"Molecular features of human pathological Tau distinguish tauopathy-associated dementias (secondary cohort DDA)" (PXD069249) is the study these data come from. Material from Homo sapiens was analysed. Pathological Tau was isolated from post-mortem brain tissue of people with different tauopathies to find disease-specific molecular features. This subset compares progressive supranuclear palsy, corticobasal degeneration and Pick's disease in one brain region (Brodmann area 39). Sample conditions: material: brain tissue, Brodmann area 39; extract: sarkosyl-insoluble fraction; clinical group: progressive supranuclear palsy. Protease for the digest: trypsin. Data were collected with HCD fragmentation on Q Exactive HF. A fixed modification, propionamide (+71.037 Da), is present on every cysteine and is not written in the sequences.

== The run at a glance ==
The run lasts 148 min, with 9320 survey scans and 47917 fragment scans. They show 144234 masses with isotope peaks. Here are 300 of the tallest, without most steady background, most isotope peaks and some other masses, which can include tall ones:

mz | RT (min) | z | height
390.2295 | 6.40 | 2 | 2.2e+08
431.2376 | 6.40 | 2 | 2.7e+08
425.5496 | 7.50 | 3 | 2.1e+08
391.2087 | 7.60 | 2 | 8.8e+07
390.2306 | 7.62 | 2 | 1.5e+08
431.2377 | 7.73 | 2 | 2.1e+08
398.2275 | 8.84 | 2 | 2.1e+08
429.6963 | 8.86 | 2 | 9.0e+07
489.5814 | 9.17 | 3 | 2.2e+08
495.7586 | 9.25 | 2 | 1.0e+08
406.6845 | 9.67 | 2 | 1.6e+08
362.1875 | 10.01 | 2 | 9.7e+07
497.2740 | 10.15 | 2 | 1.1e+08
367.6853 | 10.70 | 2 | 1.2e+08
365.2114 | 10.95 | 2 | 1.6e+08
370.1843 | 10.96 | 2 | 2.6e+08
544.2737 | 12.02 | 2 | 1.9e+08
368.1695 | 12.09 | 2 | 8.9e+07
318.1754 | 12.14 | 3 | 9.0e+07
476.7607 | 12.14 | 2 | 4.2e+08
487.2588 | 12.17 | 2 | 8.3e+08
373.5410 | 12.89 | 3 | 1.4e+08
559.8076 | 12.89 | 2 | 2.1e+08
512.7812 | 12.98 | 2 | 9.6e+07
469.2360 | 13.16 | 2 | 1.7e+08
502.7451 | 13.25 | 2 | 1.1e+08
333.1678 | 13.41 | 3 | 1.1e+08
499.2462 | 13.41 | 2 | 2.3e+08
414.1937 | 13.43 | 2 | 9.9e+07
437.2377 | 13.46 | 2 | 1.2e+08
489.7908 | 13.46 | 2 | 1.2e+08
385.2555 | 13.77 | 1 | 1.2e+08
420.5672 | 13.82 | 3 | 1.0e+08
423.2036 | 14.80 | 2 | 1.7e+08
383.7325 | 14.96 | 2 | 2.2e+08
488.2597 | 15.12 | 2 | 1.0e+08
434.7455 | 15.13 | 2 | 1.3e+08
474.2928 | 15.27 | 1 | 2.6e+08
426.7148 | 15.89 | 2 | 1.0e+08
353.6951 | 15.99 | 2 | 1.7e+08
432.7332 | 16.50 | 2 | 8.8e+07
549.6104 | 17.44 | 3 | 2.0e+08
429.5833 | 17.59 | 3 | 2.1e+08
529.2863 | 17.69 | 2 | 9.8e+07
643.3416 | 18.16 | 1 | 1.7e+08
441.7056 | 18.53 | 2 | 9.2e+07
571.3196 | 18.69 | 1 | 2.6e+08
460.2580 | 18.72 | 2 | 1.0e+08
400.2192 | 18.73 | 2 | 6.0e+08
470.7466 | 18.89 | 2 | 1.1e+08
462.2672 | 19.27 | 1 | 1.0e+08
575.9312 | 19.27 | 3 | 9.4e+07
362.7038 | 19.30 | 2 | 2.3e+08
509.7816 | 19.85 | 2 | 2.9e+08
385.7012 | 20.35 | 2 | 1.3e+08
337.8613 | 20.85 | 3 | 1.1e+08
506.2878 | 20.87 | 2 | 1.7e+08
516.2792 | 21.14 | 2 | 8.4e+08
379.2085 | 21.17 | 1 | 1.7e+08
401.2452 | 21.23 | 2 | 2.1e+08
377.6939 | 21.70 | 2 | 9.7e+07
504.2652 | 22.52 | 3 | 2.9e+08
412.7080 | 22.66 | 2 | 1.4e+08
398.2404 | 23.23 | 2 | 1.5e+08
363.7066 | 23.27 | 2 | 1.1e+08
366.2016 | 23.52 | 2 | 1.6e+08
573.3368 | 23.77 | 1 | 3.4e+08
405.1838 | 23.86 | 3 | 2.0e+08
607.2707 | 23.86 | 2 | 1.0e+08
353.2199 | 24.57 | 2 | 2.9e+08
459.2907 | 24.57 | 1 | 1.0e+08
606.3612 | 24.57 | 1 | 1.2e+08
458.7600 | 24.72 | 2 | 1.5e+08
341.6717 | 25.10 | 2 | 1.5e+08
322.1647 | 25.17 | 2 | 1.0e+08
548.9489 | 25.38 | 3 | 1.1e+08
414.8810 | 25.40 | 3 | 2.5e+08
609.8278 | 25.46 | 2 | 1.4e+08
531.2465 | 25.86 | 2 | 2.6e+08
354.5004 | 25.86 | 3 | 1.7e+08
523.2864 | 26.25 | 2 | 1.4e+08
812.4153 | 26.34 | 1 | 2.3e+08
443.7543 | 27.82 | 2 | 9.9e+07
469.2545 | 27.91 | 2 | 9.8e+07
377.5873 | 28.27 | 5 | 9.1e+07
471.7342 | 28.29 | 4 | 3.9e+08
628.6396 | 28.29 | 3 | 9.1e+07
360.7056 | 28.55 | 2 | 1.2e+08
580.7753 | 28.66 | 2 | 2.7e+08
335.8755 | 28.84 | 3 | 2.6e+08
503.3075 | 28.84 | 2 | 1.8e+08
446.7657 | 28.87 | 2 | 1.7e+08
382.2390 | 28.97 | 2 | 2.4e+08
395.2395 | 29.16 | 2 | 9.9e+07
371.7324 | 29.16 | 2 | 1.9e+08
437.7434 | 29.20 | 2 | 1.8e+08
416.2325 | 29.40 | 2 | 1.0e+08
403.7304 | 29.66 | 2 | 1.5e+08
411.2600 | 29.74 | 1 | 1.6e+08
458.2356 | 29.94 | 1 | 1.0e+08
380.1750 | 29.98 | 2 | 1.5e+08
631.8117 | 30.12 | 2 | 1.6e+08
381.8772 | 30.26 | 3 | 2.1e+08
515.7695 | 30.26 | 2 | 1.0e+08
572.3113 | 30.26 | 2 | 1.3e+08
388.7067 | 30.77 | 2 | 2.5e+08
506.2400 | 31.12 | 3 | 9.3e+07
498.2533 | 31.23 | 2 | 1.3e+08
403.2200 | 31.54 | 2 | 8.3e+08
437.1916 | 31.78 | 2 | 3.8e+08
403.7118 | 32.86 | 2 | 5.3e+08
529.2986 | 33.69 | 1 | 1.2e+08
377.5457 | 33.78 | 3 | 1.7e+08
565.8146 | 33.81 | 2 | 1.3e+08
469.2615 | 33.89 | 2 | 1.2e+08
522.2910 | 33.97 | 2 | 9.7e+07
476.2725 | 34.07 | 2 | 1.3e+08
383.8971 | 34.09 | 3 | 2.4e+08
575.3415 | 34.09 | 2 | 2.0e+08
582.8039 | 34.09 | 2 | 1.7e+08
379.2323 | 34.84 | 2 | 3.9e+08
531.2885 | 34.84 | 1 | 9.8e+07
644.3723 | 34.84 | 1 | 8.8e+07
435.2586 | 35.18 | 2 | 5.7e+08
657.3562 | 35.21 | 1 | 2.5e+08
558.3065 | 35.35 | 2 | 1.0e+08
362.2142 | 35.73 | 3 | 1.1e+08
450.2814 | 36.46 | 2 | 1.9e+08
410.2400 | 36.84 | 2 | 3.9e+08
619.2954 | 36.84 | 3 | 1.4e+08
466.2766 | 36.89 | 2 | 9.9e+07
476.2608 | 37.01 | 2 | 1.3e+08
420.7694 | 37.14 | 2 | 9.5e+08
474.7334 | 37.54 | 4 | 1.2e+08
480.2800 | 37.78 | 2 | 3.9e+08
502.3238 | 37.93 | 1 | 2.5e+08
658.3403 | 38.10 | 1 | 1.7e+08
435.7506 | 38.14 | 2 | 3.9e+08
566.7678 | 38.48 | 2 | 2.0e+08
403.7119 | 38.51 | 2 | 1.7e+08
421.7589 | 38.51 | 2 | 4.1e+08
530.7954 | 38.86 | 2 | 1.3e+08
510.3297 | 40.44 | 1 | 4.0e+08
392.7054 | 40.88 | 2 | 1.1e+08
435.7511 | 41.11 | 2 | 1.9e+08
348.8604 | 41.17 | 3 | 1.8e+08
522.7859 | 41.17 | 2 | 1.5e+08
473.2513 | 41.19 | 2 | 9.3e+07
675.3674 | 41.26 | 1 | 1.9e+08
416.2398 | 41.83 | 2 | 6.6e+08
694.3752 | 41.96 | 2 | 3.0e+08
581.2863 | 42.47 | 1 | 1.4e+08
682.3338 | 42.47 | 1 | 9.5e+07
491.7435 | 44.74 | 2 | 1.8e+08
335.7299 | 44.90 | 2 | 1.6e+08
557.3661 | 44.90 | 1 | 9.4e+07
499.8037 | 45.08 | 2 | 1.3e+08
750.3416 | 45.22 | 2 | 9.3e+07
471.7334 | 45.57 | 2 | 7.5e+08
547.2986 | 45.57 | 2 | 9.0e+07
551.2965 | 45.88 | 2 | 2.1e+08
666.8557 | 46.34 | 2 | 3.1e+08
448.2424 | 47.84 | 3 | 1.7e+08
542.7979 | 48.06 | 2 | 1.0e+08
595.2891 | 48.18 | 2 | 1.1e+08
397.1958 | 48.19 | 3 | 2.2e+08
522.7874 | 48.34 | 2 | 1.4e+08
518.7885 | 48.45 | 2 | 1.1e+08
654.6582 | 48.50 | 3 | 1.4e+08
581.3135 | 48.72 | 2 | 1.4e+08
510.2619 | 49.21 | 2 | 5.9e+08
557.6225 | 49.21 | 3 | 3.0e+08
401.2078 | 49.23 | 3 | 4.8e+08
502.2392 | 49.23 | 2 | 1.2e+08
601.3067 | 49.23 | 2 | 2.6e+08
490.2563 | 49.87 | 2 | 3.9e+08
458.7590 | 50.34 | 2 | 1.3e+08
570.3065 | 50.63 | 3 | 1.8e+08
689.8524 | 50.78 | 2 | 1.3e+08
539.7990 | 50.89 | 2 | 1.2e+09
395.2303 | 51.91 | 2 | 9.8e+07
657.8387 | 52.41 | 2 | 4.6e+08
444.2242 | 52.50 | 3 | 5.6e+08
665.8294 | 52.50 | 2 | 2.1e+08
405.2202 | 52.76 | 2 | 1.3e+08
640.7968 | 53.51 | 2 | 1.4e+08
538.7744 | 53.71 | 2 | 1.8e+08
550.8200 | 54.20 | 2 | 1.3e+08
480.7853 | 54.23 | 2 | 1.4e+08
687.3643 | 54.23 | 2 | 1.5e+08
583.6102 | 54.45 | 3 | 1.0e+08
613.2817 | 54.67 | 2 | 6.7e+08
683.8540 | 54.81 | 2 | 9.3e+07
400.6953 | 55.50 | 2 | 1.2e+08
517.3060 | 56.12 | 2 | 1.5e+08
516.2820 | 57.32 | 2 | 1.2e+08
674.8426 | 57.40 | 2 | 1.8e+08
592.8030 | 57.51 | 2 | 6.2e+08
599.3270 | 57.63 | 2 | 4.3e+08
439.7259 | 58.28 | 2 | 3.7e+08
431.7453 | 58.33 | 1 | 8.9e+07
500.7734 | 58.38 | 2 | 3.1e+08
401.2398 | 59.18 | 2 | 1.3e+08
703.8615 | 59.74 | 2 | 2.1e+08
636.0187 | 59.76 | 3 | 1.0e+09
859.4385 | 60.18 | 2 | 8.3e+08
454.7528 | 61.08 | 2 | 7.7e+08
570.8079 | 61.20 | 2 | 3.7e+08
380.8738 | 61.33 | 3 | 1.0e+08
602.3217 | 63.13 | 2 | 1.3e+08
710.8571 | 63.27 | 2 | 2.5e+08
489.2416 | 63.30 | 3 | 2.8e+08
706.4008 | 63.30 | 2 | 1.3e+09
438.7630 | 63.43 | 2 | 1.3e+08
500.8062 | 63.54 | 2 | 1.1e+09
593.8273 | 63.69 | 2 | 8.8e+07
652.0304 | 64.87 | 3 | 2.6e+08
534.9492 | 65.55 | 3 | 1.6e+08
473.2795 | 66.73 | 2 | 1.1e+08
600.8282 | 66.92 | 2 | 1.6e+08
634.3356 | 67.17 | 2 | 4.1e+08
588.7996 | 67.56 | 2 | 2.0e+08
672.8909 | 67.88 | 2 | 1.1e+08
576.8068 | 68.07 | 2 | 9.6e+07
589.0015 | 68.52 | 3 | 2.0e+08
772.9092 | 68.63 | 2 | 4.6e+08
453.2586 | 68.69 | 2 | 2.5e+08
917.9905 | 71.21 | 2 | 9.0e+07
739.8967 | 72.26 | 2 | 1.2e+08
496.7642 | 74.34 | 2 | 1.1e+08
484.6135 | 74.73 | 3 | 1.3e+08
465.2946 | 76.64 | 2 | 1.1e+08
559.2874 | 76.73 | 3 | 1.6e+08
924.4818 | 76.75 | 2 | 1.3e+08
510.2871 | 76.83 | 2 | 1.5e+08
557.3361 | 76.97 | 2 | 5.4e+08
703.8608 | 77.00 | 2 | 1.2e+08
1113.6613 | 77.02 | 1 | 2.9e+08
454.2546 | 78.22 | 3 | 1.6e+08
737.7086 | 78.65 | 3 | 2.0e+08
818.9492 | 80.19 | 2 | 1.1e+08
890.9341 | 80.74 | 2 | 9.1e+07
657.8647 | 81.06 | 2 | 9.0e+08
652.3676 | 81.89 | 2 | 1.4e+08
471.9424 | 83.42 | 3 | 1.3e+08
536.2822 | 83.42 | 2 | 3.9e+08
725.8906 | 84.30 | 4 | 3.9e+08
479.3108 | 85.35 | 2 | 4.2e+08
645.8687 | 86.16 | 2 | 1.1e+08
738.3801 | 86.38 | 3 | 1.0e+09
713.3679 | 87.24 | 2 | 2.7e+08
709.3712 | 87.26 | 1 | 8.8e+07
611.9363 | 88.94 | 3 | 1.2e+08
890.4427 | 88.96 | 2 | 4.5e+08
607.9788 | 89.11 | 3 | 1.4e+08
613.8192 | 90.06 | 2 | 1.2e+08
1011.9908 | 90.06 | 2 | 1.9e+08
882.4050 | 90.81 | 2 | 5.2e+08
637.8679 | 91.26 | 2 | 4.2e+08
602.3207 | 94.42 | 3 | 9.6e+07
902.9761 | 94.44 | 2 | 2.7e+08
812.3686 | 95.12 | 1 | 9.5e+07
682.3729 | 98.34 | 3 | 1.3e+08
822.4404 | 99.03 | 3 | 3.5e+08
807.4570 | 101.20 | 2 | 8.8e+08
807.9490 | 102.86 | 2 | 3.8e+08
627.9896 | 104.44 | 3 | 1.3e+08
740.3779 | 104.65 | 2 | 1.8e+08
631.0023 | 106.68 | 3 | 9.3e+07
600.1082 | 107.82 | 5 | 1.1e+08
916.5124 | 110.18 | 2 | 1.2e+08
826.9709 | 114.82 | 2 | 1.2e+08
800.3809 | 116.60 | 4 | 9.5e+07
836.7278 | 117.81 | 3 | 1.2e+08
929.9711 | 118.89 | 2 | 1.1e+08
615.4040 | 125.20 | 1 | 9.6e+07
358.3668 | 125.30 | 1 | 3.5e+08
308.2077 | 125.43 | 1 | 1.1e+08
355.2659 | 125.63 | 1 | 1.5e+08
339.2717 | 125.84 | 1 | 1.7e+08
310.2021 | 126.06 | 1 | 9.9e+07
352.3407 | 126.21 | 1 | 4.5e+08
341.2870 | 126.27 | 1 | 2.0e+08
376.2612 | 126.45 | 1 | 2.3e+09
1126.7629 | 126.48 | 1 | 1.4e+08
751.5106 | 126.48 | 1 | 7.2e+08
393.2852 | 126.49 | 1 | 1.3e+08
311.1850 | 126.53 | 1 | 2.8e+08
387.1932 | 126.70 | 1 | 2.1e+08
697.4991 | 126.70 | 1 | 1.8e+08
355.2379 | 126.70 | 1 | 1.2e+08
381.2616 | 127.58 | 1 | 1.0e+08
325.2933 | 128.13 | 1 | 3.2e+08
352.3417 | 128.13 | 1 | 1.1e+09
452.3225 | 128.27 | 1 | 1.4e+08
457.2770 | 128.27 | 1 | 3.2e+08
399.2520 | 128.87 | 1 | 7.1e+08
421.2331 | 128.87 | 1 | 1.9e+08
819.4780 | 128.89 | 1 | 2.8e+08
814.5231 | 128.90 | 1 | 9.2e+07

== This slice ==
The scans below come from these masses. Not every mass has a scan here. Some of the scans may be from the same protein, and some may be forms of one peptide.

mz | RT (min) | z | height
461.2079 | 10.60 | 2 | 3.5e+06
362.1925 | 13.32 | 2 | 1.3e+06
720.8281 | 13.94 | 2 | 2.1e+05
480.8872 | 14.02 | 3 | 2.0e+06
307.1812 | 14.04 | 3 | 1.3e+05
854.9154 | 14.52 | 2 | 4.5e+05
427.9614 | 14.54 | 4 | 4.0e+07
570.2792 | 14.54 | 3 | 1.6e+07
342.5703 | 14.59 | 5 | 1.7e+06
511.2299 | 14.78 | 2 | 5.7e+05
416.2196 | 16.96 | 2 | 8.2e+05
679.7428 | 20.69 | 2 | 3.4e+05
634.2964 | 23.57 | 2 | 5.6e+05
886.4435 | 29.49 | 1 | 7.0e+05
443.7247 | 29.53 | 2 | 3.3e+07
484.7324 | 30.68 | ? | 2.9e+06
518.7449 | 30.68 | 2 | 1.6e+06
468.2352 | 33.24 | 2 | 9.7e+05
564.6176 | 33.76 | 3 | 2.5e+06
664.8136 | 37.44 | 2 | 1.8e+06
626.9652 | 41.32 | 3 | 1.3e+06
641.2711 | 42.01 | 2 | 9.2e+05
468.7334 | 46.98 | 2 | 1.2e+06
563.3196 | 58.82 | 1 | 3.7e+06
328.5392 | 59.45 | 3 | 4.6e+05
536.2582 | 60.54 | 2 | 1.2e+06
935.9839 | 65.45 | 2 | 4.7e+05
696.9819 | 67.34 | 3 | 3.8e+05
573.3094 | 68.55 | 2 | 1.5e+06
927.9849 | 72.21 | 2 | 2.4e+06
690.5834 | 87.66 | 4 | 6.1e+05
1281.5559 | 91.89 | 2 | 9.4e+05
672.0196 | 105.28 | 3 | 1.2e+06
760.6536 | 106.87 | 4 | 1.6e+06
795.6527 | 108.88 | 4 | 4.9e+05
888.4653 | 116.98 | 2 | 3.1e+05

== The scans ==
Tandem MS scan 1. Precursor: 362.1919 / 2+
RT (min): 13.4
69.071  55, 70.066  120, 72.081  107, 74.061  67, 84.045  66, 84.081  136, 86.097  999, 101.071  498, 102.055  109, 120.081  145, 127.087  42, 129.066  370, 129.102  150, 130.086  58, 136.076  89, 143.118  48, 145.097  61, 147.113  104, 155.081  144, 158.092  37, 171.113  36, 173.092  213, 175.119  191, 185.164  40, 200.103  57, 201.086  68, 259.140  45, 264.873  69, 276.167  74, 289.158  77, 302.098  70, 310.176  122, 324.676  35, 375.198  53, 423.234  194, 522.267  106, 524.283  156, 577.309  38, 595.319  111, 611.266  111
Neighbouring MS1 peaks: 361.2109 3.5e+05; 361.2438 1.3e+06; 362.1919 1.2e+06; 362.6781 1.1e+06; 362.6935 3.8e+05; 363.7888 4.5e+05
Interpretation: GAATFTR [0.99]
Marked peaks:
m/z 175.119: y1+
m/z 276.167: y2+
m/z 423.234: y3+
m/z 524.283: y4+
m/z 595.319: y5+
m/z 129.066: b2+
m/z 200.103: b3+
m/z 158.092: y1-NH3+
m/z 259.140: y2-NH3+
m/z 577.309: y5-H2O+
m/z 289.158: y5-H2O++
m/z 324.676: y6-H2O++
m/z 101.071: a2+
m/z 74.061: immonium T
m/z 120.081: immonium F

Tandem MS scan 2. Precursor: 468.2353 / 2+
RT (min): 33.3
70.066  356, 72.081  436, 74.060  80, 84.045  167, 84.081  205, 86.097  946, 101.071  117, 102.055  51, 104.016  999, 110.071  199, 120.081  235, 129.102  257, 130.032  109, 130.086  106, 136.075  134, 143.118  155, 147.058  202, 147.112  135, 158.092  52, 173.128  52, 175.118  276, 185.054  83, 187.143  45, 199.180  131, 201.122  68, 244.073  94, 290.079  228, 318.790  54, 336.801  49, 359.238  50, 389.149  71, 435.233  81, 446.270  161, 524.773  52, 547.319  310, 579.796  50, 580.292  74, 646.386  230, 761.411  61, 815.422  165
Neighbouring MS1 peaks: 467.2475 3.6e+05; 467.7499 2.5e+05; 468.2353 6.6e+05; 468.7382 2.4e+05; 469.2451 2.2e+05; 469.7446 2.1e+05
Interpretation: CDVTSALR [0.99]
Marked peaks:
m/z 175.118: y1+
m/z 359.238: y3+
m/z 446.270: y4+
m/z 547.319: y5+
m/z 646.386: y6+
m/z 761.411: y7+
m/z 290.079: b2+
m/z 389.149: b3+
m/z 158.092: y1-NH3+
m/z 147.058: a1+
m/z 173.128: int VT-CO
m/z 201.122: int VT
m/z 72.081: immonium V
m/z 74.060: immonium T
m/z 86.097: immonium L/I

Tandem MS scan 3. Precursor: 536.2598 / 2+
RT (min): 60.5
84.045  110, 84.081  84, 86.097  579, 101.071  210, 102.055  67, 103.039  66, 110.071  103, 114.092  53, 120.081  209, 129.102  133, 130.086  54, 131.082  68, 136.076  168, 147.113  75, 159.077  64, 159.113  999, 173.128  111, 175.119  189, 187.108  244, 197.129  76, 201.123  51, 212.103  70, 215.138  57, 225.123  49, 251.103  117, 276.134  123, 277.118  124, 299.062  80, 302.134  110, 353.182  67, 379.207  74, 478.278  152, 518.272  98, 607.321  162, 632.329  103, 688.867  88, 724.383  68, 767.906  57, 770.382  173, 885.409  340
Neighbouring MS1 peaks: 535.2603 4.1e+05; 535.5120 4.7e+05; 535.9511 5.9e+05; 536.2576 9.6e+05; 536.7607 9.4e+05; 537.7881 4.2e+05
Interpretation: SVDYEVFGR [0.99]
Marked peaks:
m/z 175.119: y1+
m/z 379.207: y3+
m/z 478.278: y4+
m/z 607.321: y5+
m/z 770.382: y6+
m/z 885.409: y7+
m/z 187.108: b2+
m/z 302.134: b3+
m/z 159.113: a2+
m/z 84.045: immonium E-H2O
m/z 102.055: immonium E
m/z 120.081: immonium F
m/z 136.076: immonium Y

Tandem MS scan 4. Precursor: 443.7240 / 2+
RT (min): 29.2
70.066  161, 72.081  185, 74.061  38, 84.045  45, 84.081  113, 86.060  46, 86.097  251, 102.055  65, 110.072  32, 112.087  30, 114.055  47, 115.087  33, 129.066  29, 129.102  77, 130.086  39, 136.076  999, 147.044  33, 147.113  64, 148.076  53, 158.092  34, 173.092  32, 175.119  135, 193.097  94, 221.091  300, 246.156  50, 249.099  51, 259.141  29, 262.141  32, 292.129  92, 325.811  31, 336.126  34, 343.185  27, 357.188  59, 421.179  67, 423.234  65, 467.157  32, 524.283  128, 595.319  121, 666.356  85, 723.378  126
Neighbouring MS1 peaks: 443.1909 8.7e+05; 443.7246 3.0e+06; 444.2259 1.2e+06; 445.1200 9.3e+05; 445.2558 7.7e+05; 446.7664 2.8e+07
Relative to scan 1, this peptide measures about 163.06 Da heavier. Shared peaks include that scan's y1+, y3+, y4+ and y5+. Moved by the same mass: that scan's b2+ to 292.129 (b3+ here).
Interpretation: YGAATFTR [0.99]
Marked peaks:
m/z 175.119: y1+
m/z 423.234: y3+
m/z 524.283: y4+
m/z 595.319: y5+
m/z 666.356: y6+
m/z 723.378: y7+
m/z 221.091: b2+
m/z 292.129: b3+
m/z 158.092: y1-NH3+
m/z 259.141: y2-NH3+
m/z 193.097: a2+
m/z 129.066: int GA
m/z 173.092: int AT
m/z 74.061: immonium T
m/z 112.087: immonium R-NH3
m/z 136.076: immonium Y

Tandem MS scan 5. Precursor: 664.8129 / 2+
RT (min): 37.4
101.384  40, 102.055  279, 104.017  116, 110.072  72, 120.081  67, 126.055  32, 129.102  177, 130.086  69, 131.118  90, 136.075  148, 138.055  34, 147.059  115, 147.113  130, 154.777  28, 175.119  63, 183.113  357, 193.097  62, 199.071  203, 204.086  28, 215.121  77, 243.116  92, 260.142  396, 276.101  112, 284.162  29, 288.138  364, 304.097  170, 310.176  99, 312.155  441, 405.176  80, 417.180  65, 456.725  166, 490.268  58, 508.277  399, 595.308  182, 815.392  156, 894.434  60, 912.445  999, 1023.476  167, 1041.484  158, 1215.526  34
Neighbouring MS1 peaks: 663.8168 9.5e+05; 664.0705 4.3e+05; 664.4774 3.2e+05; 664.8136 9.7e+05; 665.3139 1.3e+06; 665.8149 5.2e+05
Interpretation: ICEPGYSPTYK [0.99]
Marked peaks:
m/z 147.113: y1+
m/z 310.176: y2+
m/z 508.277: y4+
m/z 595.308: y5+
m/z 815.392: y7+
m/z 912.445: y8+
m/z 456.725: y8++
m/z 1041.484: y9+
m/z 1215.526: y10+
m/z 288.138: b2+
m/z 417.180: b3+
m/z 129.102: y1-H2O+
m/z 130.086: y1-NH3+
m/z 490.268: y4-H2O+
m/z 894.434: y8-H2O+
m/z 1023.476: y9-H2O+
m/z 260.142: a2+
m/z 276.101: int CE-CO
m/z 304.097: int CE
m/z 405.176: int PGYS
m/z 102.055: immonium E
m/z 136.075: immonium Y

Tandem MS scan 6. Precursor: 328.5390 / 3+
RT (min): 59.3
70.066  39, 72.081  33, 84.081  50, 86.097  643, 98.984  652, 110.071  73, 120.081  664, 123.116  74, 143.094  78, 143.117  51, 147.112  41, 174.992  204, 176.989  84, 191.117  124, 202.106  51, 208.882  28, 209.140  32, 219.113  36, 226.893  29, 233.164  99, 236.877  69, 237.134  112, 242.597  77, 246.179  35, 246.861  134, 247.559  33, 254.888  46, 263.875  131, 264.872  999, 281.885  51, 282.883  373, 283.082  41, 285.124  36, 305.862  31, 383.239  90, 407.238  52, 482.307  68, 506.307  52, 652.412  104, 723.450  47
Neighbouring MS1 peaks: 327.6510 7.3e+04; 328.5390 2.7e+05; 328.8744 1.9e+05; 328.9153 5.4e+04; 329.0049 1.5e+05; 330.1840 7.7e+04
Interpretation: LFAGLVHVK [0.99]
Marked peaks:
m/z 147.112: y1+
m/z 246.179: y2+
m/z 383.239: y3+
m/z 482.307: y4+
m/z 652.412: y6+
m/z 723.450: y7+
m/z 233.164: a2+
m/z 407.238: int GLVH
m/z 72.081: immonium V
m/z 84.081: immonium K-NH3
m/z 86.097: immonium L/I
m/z 110.071: immonium H
m/z 120.081: immonium F

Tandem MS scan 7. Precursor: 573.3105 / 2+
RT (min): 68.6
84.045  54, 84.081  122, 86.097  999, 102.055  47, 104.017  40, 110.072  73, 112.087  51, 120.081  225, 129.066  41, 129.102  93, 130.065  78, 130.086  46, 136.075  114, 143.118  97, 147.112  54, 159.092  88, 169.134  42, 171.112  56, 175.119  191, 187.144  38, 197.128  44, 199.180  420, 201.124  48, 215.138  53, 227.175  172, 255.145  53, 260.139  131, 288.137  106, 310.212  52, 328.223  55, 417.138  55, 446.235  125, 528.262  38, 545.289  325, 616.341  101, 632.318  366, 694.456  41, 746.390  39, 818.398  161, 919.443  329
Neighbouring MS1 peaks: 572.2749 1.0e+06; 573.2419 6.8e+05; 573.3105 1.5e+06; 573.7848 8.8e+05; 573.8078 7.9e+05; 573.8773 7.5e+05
Interpretation: LITWSPVCR [0.99]
Marked peaks:
m/z 175.119: y1+
m/z 545.289: y4+
m/z 632.318: y5+
m/z 818.398: y6+
m/z 919.443: y7+
m/z 227.175: b2+
m/z 328.223: b3+
m/z 528.262: y4-NH3+
m/z 310.212: b3-H2O+
m/z 199.180: a2+
m/z 169.134: int PV-CO
m/z 187.144: int IT-CO
m/z 197.128: int PV
m/z 215.138: int IT
m/z 86.097: immonium L/I
m/z 112.087: immonium R-NH3
m/z 159.092: immonium W

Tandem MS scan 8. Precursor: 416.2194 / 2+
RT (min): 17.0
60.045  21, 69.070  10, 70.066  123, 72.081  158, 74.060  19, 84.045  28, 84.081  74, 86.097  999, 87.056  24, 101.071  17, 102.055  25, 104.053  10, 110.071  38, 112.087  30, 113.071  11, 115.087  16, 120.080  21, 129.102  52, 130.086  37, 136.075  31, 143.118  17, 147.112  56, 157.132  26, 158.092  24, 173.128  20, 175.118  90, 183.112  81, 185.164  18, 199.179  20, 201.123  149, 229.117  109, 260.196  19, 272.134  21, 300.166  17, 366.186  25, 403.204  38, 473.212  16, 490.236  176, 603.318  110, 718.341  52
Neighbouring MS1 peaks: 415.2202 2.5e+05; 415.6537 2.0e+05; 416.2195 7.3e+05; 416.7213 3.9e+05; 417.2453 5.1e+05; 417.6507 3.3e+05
Interpretation: LDISNNR [0.98]
Marked peaks:
m/z 175.118: y1+
m/z 403.204: y3+
m/z 490.236: y4+
m/z 603.318: y5+
m/z 718.341: y6+
m/z 229.117: b2+
m/z 158.092: y1-NH3+
m/z 272.134: y2-NH3+
m/z 473.212: y4-NH3+
m/z 201.123: a2+
m/z 60.045: immonium S
m/z 86.097: immonium L/I
m/z 87.056: immonium N
m/z 112.087: immonium R-NH3

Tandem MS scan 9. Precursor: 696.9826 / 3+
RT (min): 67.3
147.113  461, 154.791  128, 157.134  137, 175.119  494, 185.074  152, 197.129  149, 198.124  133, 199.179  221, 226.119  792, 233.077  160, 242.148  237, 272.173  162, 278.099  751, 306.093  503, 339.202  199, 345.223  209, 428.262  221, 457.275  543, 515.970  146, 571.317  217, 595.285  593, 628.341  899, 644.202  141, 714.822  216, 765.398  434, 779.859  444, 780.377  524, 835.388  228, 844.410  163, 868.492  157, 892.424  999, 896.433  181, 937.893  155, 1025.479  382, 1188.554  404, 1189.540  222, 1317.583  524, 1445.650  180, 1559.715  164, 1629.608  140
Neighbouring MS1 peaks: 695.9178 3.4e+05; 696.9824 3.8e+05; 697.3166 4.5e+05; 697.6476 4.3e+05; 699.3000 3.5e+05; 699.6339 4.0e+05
Interpretation: MCPQLQQ[+0.9840]YEMHGPEGLR [0.90]; alternatively MCPQLQ[+0.9840]QYEMHGPEGLR [0.05]
Marked peaks (first sequence):
m/z 175.119: y1+
m/z 345.223: y3+
m/z 571.317: y5+
m/z 628.341: y6+
m/z 765.398: y7+
m/z 896.433: y8+
m/z 1025.479: y9+
m/z 1188.554: y10+
m/z 1317.583: y11+
m/z 1445.650: y12+
m/z 779.859: y13++
m/z 892.424: y15++
m/z 595.285: y15+++
m/z 306.093: b2+
m/z 714.822: y12-NH3++
m/z 835.388: y14-NH3++
m/z 278.099: a2+
m/z 198.124: int PQ-CO
m/z 226.119: int PQ
m/z 242.148: int QL
m/z 339.202: int PQL

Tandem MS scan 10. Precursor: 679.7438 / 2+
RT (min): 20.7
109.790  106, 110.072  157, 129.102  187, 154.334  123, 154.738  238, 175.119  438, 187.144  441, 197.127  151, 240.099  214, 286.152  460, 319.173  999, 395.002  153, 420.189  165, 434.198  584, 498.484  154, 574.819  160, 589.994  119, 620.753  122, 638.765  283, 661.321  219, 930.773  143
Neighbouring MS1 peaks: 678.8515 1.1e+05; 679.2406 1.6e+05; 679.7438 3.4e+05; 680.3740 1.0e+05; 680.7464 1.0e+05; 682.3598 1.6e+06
Interpretation: not identified

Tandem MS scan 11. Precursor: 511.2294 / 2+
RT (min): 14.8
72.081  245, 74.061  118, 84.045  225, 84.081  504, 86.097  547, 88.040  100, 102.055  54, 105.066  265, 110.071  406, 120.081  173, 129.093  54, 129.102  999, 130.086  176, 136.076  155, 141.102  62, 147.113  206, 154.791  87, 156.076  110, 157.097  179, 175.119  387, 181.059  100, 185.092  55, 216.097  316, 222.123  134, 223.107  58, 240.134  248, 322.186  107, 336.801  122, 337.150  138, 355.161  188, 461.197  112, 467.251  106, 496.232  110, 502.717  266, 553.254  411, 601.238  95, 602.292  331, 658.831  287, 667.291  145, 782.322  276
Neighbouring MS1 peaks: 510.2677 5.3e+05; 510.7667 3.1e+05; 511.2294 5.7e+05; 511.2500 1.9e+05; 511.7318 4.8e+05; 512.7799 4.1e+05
Interpretation: [-17.0265]-QKDNGCFR [0.99]
Marked peaks:
m/z 175.119: y1+
m/z 322.186: y2+
m/z 496.232: y3+
m/z 553.254: y4+
m/z 667.291: y5+
m/z 782.322: y6+
m/z 240.134: b2+
m/z 355.161: b3+
m/z 222.123: b2-H2O+
m/z 223.107: b2-NH3+
m/z 337.150: b3-H2O+
m/z 84.045: a1+
m/z 502.717: p-NH3++
m/z 84.081: immonium K-NH3
m/z 88.040: immonium D
m/z 120.081: immonium F

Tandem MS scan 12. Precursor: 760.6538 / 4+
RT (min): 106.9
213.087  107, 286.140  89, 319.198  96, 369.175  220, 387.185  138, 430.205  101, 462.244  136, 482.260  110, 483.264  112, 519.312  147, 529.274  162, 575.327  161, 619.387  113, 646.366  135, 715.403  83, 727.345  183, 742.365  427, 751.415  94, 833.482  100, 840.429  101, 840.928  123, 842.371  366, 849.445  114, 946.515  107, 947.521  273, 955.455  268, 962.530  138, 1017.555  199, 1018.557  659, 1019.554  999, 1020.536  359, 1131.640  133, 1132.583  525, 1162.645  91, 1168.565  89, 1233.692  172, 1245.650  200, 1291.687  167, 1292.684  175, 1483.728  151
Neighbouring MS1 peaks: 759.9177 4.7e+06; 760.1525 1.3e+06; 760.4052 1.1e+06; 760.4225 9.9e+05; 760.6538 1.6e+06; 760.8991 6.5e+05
Interpretation: unknown

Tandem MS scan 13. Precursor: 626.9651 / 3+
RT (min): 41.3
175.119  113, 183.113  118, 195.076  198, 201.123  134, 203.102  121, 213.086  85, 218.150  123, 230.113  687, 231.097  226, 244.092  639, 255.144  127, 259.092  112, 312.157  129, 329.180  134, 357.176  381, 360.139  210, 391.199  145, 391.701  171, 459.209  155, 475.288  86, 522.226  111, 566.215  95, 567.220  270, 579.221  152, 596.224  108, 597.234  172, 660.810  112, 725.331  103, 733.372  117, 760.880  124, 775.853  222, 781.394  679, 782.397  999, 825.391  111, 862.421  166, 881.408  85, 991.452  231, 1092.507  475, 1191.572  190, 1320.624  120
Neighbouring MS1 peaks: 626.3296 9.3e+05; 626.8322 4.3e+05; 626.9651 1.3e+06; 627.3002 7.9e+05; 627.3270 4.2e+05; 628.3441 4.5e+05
Interpretation: TQVTEEVTEEEEKEAK [0.99]
Marked peaks:
m/z 218.150: y2+
m/z 475.288: y4+
m/z 733.372: y6+
m/z 862.421: y7+
m/z 991.452: y8+
m/z 1092.507: y9+
m/z 1191.572: y10+
m/z 1320.624: y11+
m/z 660.810: y11++
m/z 725.331: y12++
m/z 775.853: y13++
m/z 825.391: y14++
m/z 230.113: b2+
m/z 329.180: b3+
m/z 201.123: y2-NH3+
m/z 213.086: b2-NH3+
m/z 312.157: b3-NH3+
m/z 360.139: int TEE
m/z 459.209: int VTEE

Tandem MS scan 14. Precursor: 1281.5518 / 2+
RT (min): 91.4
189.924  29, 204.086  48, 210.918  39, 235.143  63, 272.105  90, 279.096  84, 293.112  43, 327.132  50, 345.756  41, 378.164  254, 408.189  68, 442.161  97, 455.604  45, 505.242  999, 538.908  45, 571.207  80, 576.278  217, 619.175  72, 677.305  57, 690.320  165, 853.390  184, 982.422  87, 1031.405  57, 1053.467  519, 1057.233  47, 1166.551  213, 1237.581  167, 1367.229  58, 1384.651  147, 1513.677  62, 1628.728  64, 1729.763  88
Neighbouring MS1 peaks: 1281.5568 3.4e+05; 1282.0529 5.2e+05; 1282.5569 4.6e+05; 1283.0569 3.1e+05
Interpretation: VYDYYETDEFAIAEYNAPCSK [0.99]
Marked peaks:
m/z 408.189: y3+
m/z 505.242: y4+
m/z 576.278: y5+
m/z 690.320: y6+
m/z 853.390: y7+
m/z 982.422: y8+
m/z 1053.467: y9+
m/z 1166.551: y10+
m/z 1237.581: y11+
m/z 1384.651: y12+
m/z 1628.728: y14+
m/z 1729.763: y15+
m/z 378.164: b3+
m/z 235.143: a2+
m/z 272.105: int PC
m/z 279.096: int YD
m/z 293.112: int YE
m/z 327.132: int YY
m/z 442.161: int YDY

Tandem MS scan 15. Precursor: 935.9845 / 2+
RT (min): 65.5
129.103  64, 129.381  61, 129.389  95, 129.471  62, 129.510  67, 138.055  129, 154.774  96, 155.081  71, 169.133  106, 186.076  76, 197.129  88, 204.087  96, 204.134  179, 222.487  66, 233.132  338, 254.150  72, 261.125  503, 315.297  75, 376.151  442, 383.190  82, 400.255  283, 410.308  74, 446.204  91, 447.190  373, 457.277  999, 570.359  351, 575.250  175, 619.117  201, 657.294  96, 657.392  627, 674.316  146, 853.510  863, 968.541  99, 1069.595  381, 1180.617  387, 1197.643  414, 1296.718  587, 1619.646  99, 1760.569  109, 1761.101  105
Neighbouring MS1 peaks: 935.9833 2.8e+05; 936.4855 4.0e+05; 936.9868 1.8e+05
Interpretation: M[+15.9949]LDAQVQTDPVSIGPVGK [0.99]
Marked peaks:
m/z 204.134: y2+
m/z 400.255: y4+
m/z 457.277: y5+
m/z 570.359: y6+
m/z 657.392: y7+
m/z 853.510: y9+
m/z 968.541: y10+
m/z 1069.595: y11+
m/z 1197.643: y12+
m/z 1296.718: y13+
m/z 261.125: b2+
m/z 376.151: b3+
m/z 447.190: b4+
m/z 575.250: b5+
m/z 674.316: b6+
m/z 129.103: y1-H2O+
m/z 1180.617: y12-NH3+
m/z 197.129: b2-CH4SO+
m/z 383.190: b4-CH4SO+
m/z 657.294: b6-NH3+
m/z 233.132: a2+
m/z 155.081: int GP
m/z 254.150: int GPV

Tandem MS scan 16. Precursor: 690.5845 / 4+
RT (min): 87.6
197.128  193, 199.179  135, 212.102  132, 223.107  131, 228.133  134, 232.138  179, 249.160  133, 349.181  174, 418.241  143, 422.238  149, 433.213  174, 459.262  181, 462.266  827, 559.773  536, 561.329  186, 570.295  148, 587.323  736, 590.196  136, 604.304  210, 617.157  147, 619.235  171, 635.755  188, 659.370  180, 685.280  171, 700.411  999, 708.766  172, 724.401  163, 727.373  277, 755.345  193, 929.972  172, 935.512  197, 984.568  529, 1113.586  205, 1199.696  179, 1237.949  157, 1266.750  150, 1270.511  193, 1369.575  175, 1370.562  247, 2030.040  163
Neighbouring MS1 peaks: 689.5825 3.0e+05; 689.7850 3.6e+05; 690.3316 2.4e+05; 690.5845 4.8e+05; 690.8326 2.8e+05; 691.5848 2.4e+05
Interpretation: VVNDDCTHEADVYIENGIIQQVGR at M+1 [0.90]
Marked peaks:
m/z 232.138: y2+
m/z 459.262: y4+
m/z 587.323: y5+
m/z 700.411: y6+
m/z 984.568: y9+
m/z 1113.586: y10+
m/z 1270.511: b11+
m/z 635.755: b11++
m/z 1369.575: b12+
m/z 685.280: b12++
m/z 570.295: y5-NH3+

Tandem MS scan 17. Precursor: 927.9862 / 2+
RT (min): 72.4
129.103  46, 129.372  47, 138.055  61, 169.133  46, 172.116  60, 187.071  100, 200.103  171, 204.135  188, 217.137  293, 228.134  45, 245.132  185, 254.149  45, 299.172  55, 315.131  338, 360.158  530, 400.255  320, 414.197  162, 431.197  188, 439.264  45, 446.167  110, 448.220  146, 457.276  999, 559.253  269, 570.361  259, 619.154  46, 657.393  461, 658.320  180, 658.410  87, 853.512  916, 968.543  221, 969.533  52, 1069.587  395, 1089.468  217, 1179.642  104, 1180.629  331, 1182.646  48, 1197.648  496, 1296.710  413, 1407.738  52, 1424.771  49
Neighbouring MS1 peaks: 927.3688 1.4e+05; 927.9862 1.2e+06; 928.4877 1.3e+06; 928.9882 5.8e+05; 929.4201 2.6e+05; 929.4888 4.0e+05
Relative to scan 15, this peptide measures about 16.00 Da lighter. Shared peaks include scan 15's y5+, y6+, y7+, y9+, y10+, y11+, y12+ and y13+. Shifted by that mass: that scan's b2+ to 245.132, b3+ to 360.158, b4+ to 431.197, b5+ to 559.253, b6+ to 658.320.
Interpretation: MLDAQVQTDPVSIGPVGK [0.99]
Marked peaks:
m/z 204.135: y2+
m/z 400.255: y4+
m/z 457.276: y5+
m/z 570.361: y6+
m/z 657.393: y7+
m/z 853.512: y9+
m/z 968.543: y10+
m/z 1069.587: y11+
m/z 1197.648: y12+
m/z 1296.710: y13+
m/z 1424.771: y14+
m/z 245.132: b2+
m/z 360.158: b3+
m/z 431.197: b4+
m/z 559.253: b5+
m/z 658.320: b6+
m/z 129.103: y1-H2O+
m/z 1179.642: y12-H2O+
m/z 1180.629: y12-NH3+
m/z 1407.738: y14-NH3+
m/z 217.137: a2+
m/z 187.071: int DA
m/z 200.103: int AQ
m/z 228.134: int QV
m/z 254.149: int GPV
m/z 299.172: int AQV
m/z 315.131: int DAQ
m/z 414.197: int DAQV

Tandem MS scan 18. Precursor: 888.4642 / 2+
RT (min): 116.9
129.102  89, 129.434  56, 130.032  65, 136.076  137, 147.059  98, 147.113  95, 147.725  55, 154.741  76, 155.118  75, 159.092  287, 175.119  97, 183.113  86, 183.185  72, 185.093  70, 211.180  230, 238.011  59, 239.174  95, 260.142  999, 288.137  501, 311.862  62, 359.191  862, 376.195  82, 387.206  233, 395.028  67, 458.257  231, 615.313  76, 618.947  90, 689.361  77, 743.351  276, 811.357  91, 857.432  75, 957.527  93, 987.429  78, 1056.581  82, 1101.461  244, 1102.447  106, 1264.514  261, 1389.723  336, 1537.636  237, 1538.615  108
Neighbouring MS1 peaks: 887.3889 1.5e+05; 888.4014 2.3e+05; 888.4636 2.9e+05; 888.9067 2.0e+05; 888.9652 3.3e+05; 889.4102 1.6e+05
Interpretation: CLVGEFVSDALLVPDK [0.90]
Marked peaks:
m/z 147.113: y1+
m/z 359.191: y3+
m/z 458.257: y4+
m/z 957.527: y9+
m/z 1056.581: y10+
m/z 1389.723: y13+
m/z 288.137: b2+
m/z 387.206: b3+
m/z 129.102: y1-H2O+
m/z 147.059: a1+
m/z 260.142: a2+

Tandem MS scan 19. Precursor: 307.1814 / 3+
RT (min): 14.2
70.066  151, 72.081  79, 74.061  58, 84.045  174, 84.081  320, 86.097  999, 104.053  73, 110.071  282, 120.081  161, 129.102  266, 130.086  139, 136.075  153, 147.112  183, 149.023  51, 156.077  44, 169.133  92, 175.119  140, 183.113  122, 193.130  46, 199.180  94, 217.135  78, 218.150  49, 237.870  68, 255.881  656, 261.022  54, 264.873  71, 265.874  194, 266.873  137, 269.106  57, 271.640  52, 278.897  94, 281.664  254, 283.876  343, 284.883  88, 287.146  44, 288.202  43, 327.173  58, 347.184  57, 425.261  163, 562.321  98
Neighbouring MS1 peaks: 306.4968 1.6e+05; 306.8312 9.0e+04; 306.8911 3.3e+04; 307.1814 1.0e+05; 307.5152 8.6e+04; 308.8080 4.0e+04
Interpretation: LLMHHIR [0.99]
Marked peaks:
m/z 175.119: y1+
m/z 288.202: y2+
m/z 425.261: y3+
m/z 562.321: y4+
m/z 281.664: y4++
m/z 347.184: y5++
m/z 199.180: a2+
m/z 86.097: immonium L/I
m/z 104.053: immonium M
m/z 110.071: immonium H

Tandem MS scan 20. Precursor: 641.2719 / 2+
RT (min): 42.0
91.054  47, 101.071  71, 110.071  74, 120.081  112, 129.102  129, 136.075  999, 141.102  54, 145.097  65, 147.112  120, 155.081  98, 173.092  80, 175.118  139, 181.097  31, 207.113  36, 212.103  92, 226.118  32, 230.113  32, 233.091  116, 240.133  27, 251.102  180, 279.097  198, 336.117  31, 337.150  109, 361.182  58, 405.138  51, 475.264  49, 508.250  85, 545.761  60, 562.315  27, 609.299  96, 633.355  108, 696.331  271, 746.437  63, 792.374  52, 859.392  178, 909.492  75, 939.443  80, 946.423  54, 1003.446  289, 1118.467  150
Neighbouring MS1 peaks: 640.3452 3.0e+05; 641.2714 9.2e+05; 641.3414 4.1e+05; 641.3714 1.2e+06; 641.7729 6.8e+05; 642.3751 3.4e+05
Interpretation: YDGSYSTFGER [0.99]
Marked peaks:
m/z 175.118: y1+
m/z 361.182: y3+
m/z 508.250: y4+
m/z 609.299: y5+
m/z 696.331: y6+
m/z 859.392: y7+
m/z 946.423: y8+
m/z 1003.446: y9+
m/z 1118.467: y10+
m/z 279.097: b2+
m/z 336.117: b3+
m/z 405.138: b4-H2O+
m/z 251.102: a2+
m/z 120.081: immonium F
m/z 136.075: immonium Y

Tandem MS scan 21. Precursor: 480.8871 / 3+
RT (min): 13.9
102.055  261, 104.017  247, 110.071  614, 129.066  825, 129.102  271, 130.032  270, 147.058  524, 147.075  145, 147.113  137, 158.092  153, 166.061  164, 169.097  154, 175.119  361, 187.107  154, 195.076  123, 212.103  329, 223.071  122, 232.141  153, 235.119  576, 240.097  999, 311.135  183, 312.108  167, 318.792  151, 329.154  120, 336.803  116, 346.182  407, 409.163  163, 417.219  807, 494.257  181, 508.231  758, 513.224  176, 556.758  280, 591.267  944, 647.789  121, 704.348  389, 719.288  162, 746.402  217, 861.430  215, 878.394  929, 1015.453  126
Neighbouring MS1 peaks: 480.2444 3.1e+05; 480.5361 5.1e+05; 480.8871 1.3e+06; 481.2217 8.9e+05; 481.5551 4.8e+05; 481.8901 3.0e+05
Interpretation: EQAPHCICANGR [0.99]
Marked peaks:
m/z 175.119: y1+
m/z 232.141: y2+
m/z 346.182: y3+
m/z 417.219: y4+
m/z 591.267: y5+
m/z 704.348: y6+
m/z 878.394: y7+
m/z 1015.453: y8+
m/z 508.231: y8++
m/z 556.758: y9++
m/z 158.092: y1-NH3+
m/z 329.154: y3-NH3+
m/z 647.789: y11-NH3++
m/z 240.097: b2-H2O+
m/z 311.135: b3-H2O+
m/z 719.288: b6-H2O+
m/z 102.055: a1+
m/z 169.097: int AP
m/z 235.119: int PH
m/z 409.163: int PHC
m/z 110.071: immonium H

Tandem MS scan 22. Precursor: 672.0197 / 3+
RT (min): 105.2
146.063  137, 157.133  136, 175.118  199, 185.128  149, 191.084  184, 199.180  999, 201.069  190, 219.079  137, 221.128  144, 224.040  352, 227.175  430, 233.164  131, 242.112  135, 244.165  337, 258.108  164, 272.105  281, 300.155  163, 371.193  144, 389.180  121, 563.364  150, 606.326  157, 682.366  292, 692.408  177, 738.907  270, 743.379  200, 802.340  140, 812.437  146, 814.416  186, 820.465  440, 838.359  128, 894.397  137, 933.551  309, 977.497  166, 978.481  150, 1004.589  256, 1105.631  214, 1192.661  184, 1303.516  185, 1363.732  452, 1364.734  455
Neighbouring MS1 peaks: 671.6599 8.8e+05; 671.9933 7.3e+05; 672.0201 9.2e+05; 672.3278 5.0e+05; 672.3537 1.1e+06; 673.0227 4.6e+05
Interpretation: MSATFIGNSTAIQELFKR [0.85]; alternatively anything else [0.15]
Marked peaks:
m/z 175.118: y1+
m/z 563.364: y4+
m/z 692.408: y5+
m/z 820.465: y6+
m/z 933.551: y7+
m/z 1004.589: y8+
m/z 1105.631: y9+
m/z 1192.661: y10+
m/z 1363.732: y12+
m/z 682.366: y12++
m/z 738.907: y13++
m/z 812.437: y14++
m/z 219.079: b2+
m/z 201.069: b2-H2O+
m/z 272.105: b3-H2O+
m/z 191.084: a2+
m/z 157.133: int AI-CO
m/z 185.128: int AI
m/z 258.108: int QE
m/z 371.193: int IQE
m/z 1364.734: y12+ iso1

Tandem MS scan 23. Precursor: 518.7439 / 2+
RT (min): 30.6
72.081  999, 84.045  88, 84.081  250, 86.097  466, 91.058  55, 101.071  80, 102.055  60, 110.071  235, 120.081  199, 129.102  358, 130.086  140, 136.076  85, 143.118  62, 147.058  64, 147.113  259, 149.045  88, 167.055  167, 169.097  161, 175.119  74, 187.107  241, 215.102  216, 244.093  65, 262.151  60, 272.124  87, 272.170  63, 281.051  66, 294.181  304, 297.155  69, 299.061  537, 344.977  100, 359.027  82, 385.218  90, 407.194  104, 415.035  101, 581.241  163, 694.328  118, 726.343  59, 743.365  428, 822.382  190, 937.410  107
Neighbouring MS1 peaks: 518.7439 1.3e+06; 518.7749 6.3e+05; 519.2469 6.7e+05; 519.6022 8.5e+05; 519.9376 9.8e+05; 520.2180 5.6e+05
Interpretation: VDGALCMEK [0.99]
Marked peaks:
m/z 147.113: y1+
m/z 407.194: y3+
m/z 581.241: y4+
m/z 694.328: y5+
m/z 822.382: y7+
m/z 937.410: y8+
m/z 215.102: b2+
m/z 272.124: b3+
m/z 129.102: y1-H2O+
m/z 130.086: y1-NH3+
m/z 187.107: a2+
m/z 244.093: int DGA
m/z 72.081: immonium V
m/z 84.045: immonium E-H2O
m/z 84.081: immonium K-NH3
m/z 86.097: immonium L/I
m/z 102.055: immonium E

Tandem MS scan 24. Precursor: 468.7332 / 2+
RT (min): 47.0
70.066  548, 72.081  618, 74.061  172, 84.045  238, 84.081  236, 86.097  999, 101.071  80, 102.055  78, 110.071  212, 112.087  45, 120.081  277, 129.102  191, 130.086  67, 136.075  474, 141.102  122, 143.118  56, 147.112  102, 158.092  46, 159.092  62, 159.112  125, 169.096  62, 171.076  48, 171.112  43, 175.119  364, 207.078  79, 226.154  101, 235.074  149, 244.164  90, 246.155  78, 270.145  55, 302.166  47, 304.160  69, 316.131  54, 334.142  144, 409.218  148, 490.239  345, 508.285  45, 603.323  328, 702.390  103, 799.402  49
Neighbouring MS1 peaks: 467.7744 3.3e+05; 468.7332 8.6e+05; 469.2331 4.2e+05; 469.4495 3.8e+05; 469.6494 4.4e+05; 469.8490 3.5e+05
Interpretation: M[+15.9949]SVIWER [0.99]
Marked peaks:
m/z 175.119: y1+
m/z 304.160: y2+
m/z 490.239: y3+
m/z 603.323: y4+
m/z 302.166: y4++
m/z 702.390: y5+
m/z 235.074: b2+
m/z 334.142: b3+
m/z 158.092: y1-NH3+
m/z 171.076: b2-CH4SO+
m/z 270.145: b3-CH4SO+
m/z 316.131: b3-H2O+
m/z 207.078: a2+
m/z 72.081: immonium V
m/z 84.045: immonium E-H2O
m/z 86.097: immonium L/I
m/z 102.055: immonium E
m/z 112.087: immonium R-NH3
m/z 159.092: immonium W

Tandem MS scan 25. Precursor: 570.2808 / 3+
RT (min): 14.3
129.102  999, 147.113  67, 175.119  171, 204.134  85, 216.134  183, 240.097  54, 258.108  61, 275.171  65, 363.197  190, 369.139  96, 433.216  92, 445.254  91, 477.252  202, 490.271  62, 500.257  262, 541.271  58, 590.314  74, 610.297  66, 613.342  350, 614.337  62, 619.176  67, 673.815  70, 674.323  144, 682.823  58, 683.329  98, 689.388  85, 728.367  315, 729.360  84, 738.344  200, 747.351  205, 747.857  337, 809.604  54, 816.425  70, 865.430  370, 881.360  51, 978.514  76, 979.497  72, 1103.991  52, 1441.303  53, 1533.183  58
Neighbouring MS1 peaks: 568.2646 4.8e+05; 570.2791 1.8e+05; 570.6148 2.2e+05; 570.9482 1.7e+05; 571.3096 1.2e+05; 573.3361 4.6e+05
Interpretation: SKEEQELHDIHSTR [0.99]
Marked peaks:
m/z 175.119: y1+
m/z 363.197: y3+
m/z 500.257: y4+
m/z 613.342: y5+
m/z 728.367: y6+
m/z 865.430: y7+
m/z 433.216: y7++
m/z 978.514: y8+
m/z 682.823: y11++
m/z 747.351: y12++
m/z 541.271: y13+++
m/z 216.134: b2+
m/z 673.815: b11++
m/z 674.323: y11-NH3++
m/z 738.344: y12-H2O++
m/z 240.097: int EQ-H2O
m/z 258.108: int EQ
m/z 747.857: y12++ iso1

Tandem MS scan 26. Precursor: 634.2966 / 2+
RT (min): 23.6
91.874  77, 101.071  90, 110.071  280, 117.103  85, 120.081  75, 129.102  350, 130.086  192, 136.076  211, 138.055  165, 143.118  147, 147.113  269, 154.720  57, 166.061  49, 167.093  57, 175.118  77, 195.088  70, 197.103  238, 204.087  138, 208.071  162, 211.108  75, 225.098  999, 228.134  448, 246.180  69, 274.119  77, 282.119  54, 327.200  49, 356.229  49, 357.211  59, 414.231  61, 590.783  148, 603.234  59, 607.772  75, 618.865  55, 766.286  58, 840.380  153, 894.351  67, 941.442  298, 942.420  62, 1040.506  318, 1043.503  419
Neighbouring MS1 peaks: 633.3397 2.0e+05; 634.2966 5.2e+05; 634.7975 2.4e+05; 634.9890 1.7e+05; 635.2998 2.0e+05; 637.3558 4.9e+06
Interpretation: SHGCFYQQVK [0.99]
Marked peaks:
m/z 147.113: y1+
m/z 246.180: y2+
m/z 1043.503: y8+
m/z 590.783: y9++
m/z 225.098: b2+
m/z 282.119: b3+
m/z 603.234: b5+
m/z 766.286: b6+
m/z 894.351: b7+
m/z 129.102: y1-H2O+
m/z 130.086: y1-NH3+
m/z 356.229: y3-H2O+
m/z 357.211: y3-NH3+
m/z 197.103: a2+
m/z 167.093: int HG-CO
m/z 195.088: int HG
m/z 228.134: int QV
m/z 101.071: immonium Q
m/z 110.071: immonium H
m/z 120.081: immonium F
m/z 136.076: immonium Y

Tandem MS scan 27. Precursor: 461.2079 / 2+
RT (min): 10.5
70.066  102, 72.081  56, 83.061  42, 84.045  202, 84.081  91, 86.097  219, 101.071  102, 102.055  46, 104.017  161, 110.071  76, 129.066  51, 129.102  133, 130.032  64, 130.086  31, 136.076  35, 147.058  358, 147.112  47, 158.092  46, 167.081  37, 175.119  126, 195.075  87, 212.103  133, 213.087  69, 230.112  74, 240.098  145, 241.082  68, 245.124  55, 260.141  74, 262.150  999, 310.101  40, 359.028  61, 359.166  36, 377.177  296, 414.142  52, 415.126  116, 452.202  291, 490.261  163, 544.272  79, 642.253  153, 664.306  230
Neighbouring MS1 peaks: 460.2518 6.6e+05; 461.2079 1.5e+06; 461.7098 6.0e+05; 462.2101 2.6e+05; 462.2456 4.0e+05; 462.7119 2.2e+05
Interpretation: QECLDSR [0.99]
Marked peaks:
m/z 175.119: y1+
m/z 262.150: y2+
m/z 377.177: y3+
m/z 490.261: y4+
m/z 664.306: y5+
m/z 158.092: y1-NH3+
m/z 245.124: y2-NH3+
m/z 359.166: y3-H2O+
m/z 240.098: b2-H2O+
m/z 241.082: b2-NH3+
m/z 414.142: b3-H2O+
m/z 415.126: b3-NH3+
m/z 642.253: b5-H2O+
m/z 101.071: a1+
m/z 230.112: a2+
m/z 452.202: p-H2O++
m/z 84.045: immonium E-H2O
m/z 86.097: immonium L/I
m/z 102.055: immonium E

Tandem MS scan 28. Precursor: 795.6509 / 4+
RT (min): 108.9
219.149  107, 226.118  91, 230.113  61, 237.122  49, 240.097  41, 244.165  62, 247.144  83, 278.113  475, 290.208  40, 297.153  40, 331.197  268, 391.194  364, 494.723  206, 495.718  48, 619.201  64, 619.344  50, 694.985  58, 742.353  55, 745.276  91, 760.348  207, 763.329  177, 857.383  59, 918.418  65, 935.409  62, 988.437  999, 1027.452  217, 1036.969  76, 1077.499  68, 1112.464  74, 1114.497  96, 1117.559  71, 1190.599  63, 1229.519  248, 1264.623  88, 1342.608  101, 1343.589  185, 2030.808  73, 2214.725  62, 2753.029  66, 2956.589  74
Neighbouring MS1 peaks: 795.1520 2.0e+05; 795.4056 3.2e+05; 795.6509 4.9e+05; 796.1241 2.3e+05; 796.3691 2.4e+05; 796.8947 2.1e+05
Interpretation: YNILPEKEEFPFALGVQTLPQTCDEPK at M+2 [0.55]; alternatively anything else [0.45]
Marked peaks:
m/z 244.165: y2+
m/z 763.329: y6+
m/z 988.437: y8+
m/z 494.723: y8++
m/z 278.113: b2+
m/z 391.194: b3+
m/z 226.118: int PQ
m/z 230.113: int QT
m/z 745.276: int PQTCDE
m/z 760.348: int PEKEEF

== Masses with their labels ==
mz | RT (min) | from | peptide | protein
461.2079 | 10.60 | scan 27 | QECLDSR | PSMA1
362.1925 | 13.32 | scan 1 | GAATFTR | A2M (or a close relative)
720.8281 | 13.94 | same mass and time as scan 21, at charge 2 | EQAPHCICANGR | A2M
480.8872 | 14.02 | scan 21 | EQAPHCICANGR | A2M
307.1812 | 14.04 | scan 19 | LLMHHIR | DNM1L
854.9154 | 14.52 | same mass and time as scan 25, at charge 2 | SKEEQELHDIHSTR | GPM6A
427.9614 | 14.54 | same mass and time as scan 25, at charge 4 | SKEEQELHDIHSTR | GPM6A
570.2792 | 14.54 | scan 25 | SKEEQELHDIHSTR | GPM6A
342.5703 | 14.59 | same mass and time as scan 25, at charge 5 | SKEEQELHDIHSTR | GPM6A
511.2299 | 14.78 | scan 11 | [-17.0265]-QKDNGCFR | A2M (or a close relative)
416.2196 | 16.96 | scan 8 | LDISNNR | OMG (or a close relative)
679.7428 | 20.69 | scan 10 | no label | -
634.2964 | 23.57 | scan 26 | SHGCFYQQVK | A2M
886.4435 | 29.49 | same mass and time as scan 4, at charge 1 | YGAATFTR | A2M (or a close relative)
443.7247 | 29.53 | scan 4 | YGAATFTR | A2M (or a close relative)
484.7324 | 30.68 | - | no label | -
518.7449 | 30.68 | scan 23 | VDGALCMEK | HPX
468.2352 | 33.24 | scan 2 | CDVTSALR | NEFH
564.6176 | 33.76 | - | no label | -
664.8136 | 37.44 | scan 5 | ICEPGYSPTYK | CTSB
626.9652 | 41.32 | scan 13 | TQVTEEVTEEEEKEAK | NEFH
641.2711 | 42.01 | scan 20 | YDGSYSTFGER | A2M
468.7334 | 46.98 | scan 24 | M[+15.9949]SVIWER | DPYSL5
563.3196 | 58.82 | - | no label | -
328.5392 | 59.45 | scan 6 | LFAGLVHVK | CRYL1
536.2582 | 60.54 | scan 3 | SVDYEVFGR | ACYP2
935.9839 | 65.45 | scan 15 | M[+15.9949]LDAQVQTDPVSIGPVGK | BCAS1
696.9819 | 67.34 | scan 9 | MCPQLQQ[+0.9840]YEMHGPEGLR (site uncertain) | A2M
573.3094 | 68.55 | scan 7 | LITWSPVCR | GPX1
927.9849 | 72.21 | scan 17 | MLDAQVQTDPVSIGPVGK | BCAS1
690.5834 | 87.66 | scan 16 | VVNDDCTHEADVYIENGIIQQVGR at M+1 | DPYSL5
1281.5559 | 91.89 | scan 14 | VYDYYETDEFAIAEYNAPCSK | A2M
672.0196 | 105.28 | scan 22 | MSATFIGNSTAIQELFKR | -
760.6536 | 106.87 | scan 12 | no label | -
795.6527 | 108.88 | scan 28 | YNILPEKEEFPFALGVQTLPQTCDEPK at M+2 (uncertain) | A2M, if the peptide is right
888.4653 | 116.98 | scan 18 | CLVGEFVSDALLVPDK | APP

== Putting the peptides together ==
- Scans 1, 4, 9, 11, 14, 20, 21 and 26: 8 peptides of Alpha-2-macroglobulin (A2M, P01023). These scans cover residues 296-305, 688-704, 842-853, 1021-1031, 1074-1081, 1264-1271 and 1449-1469 of its 1474 residues. 3 of the peptides could also come from a close relative. Scan 28 may belong here too.
- Scans 2 and 13: 2 peptides of Neurofilament heavy polypeptide (NEFH, P12036). These scans cover residues 265-272 and 464-479 of its 1020 residues.
- Scans 16 and 24: 2 peptides of Dihydropyrimidinase-related protein 5 (DPYSL5, Q9BPU6). These scans cover residues 17-40 and 355-361 of its 564 residues.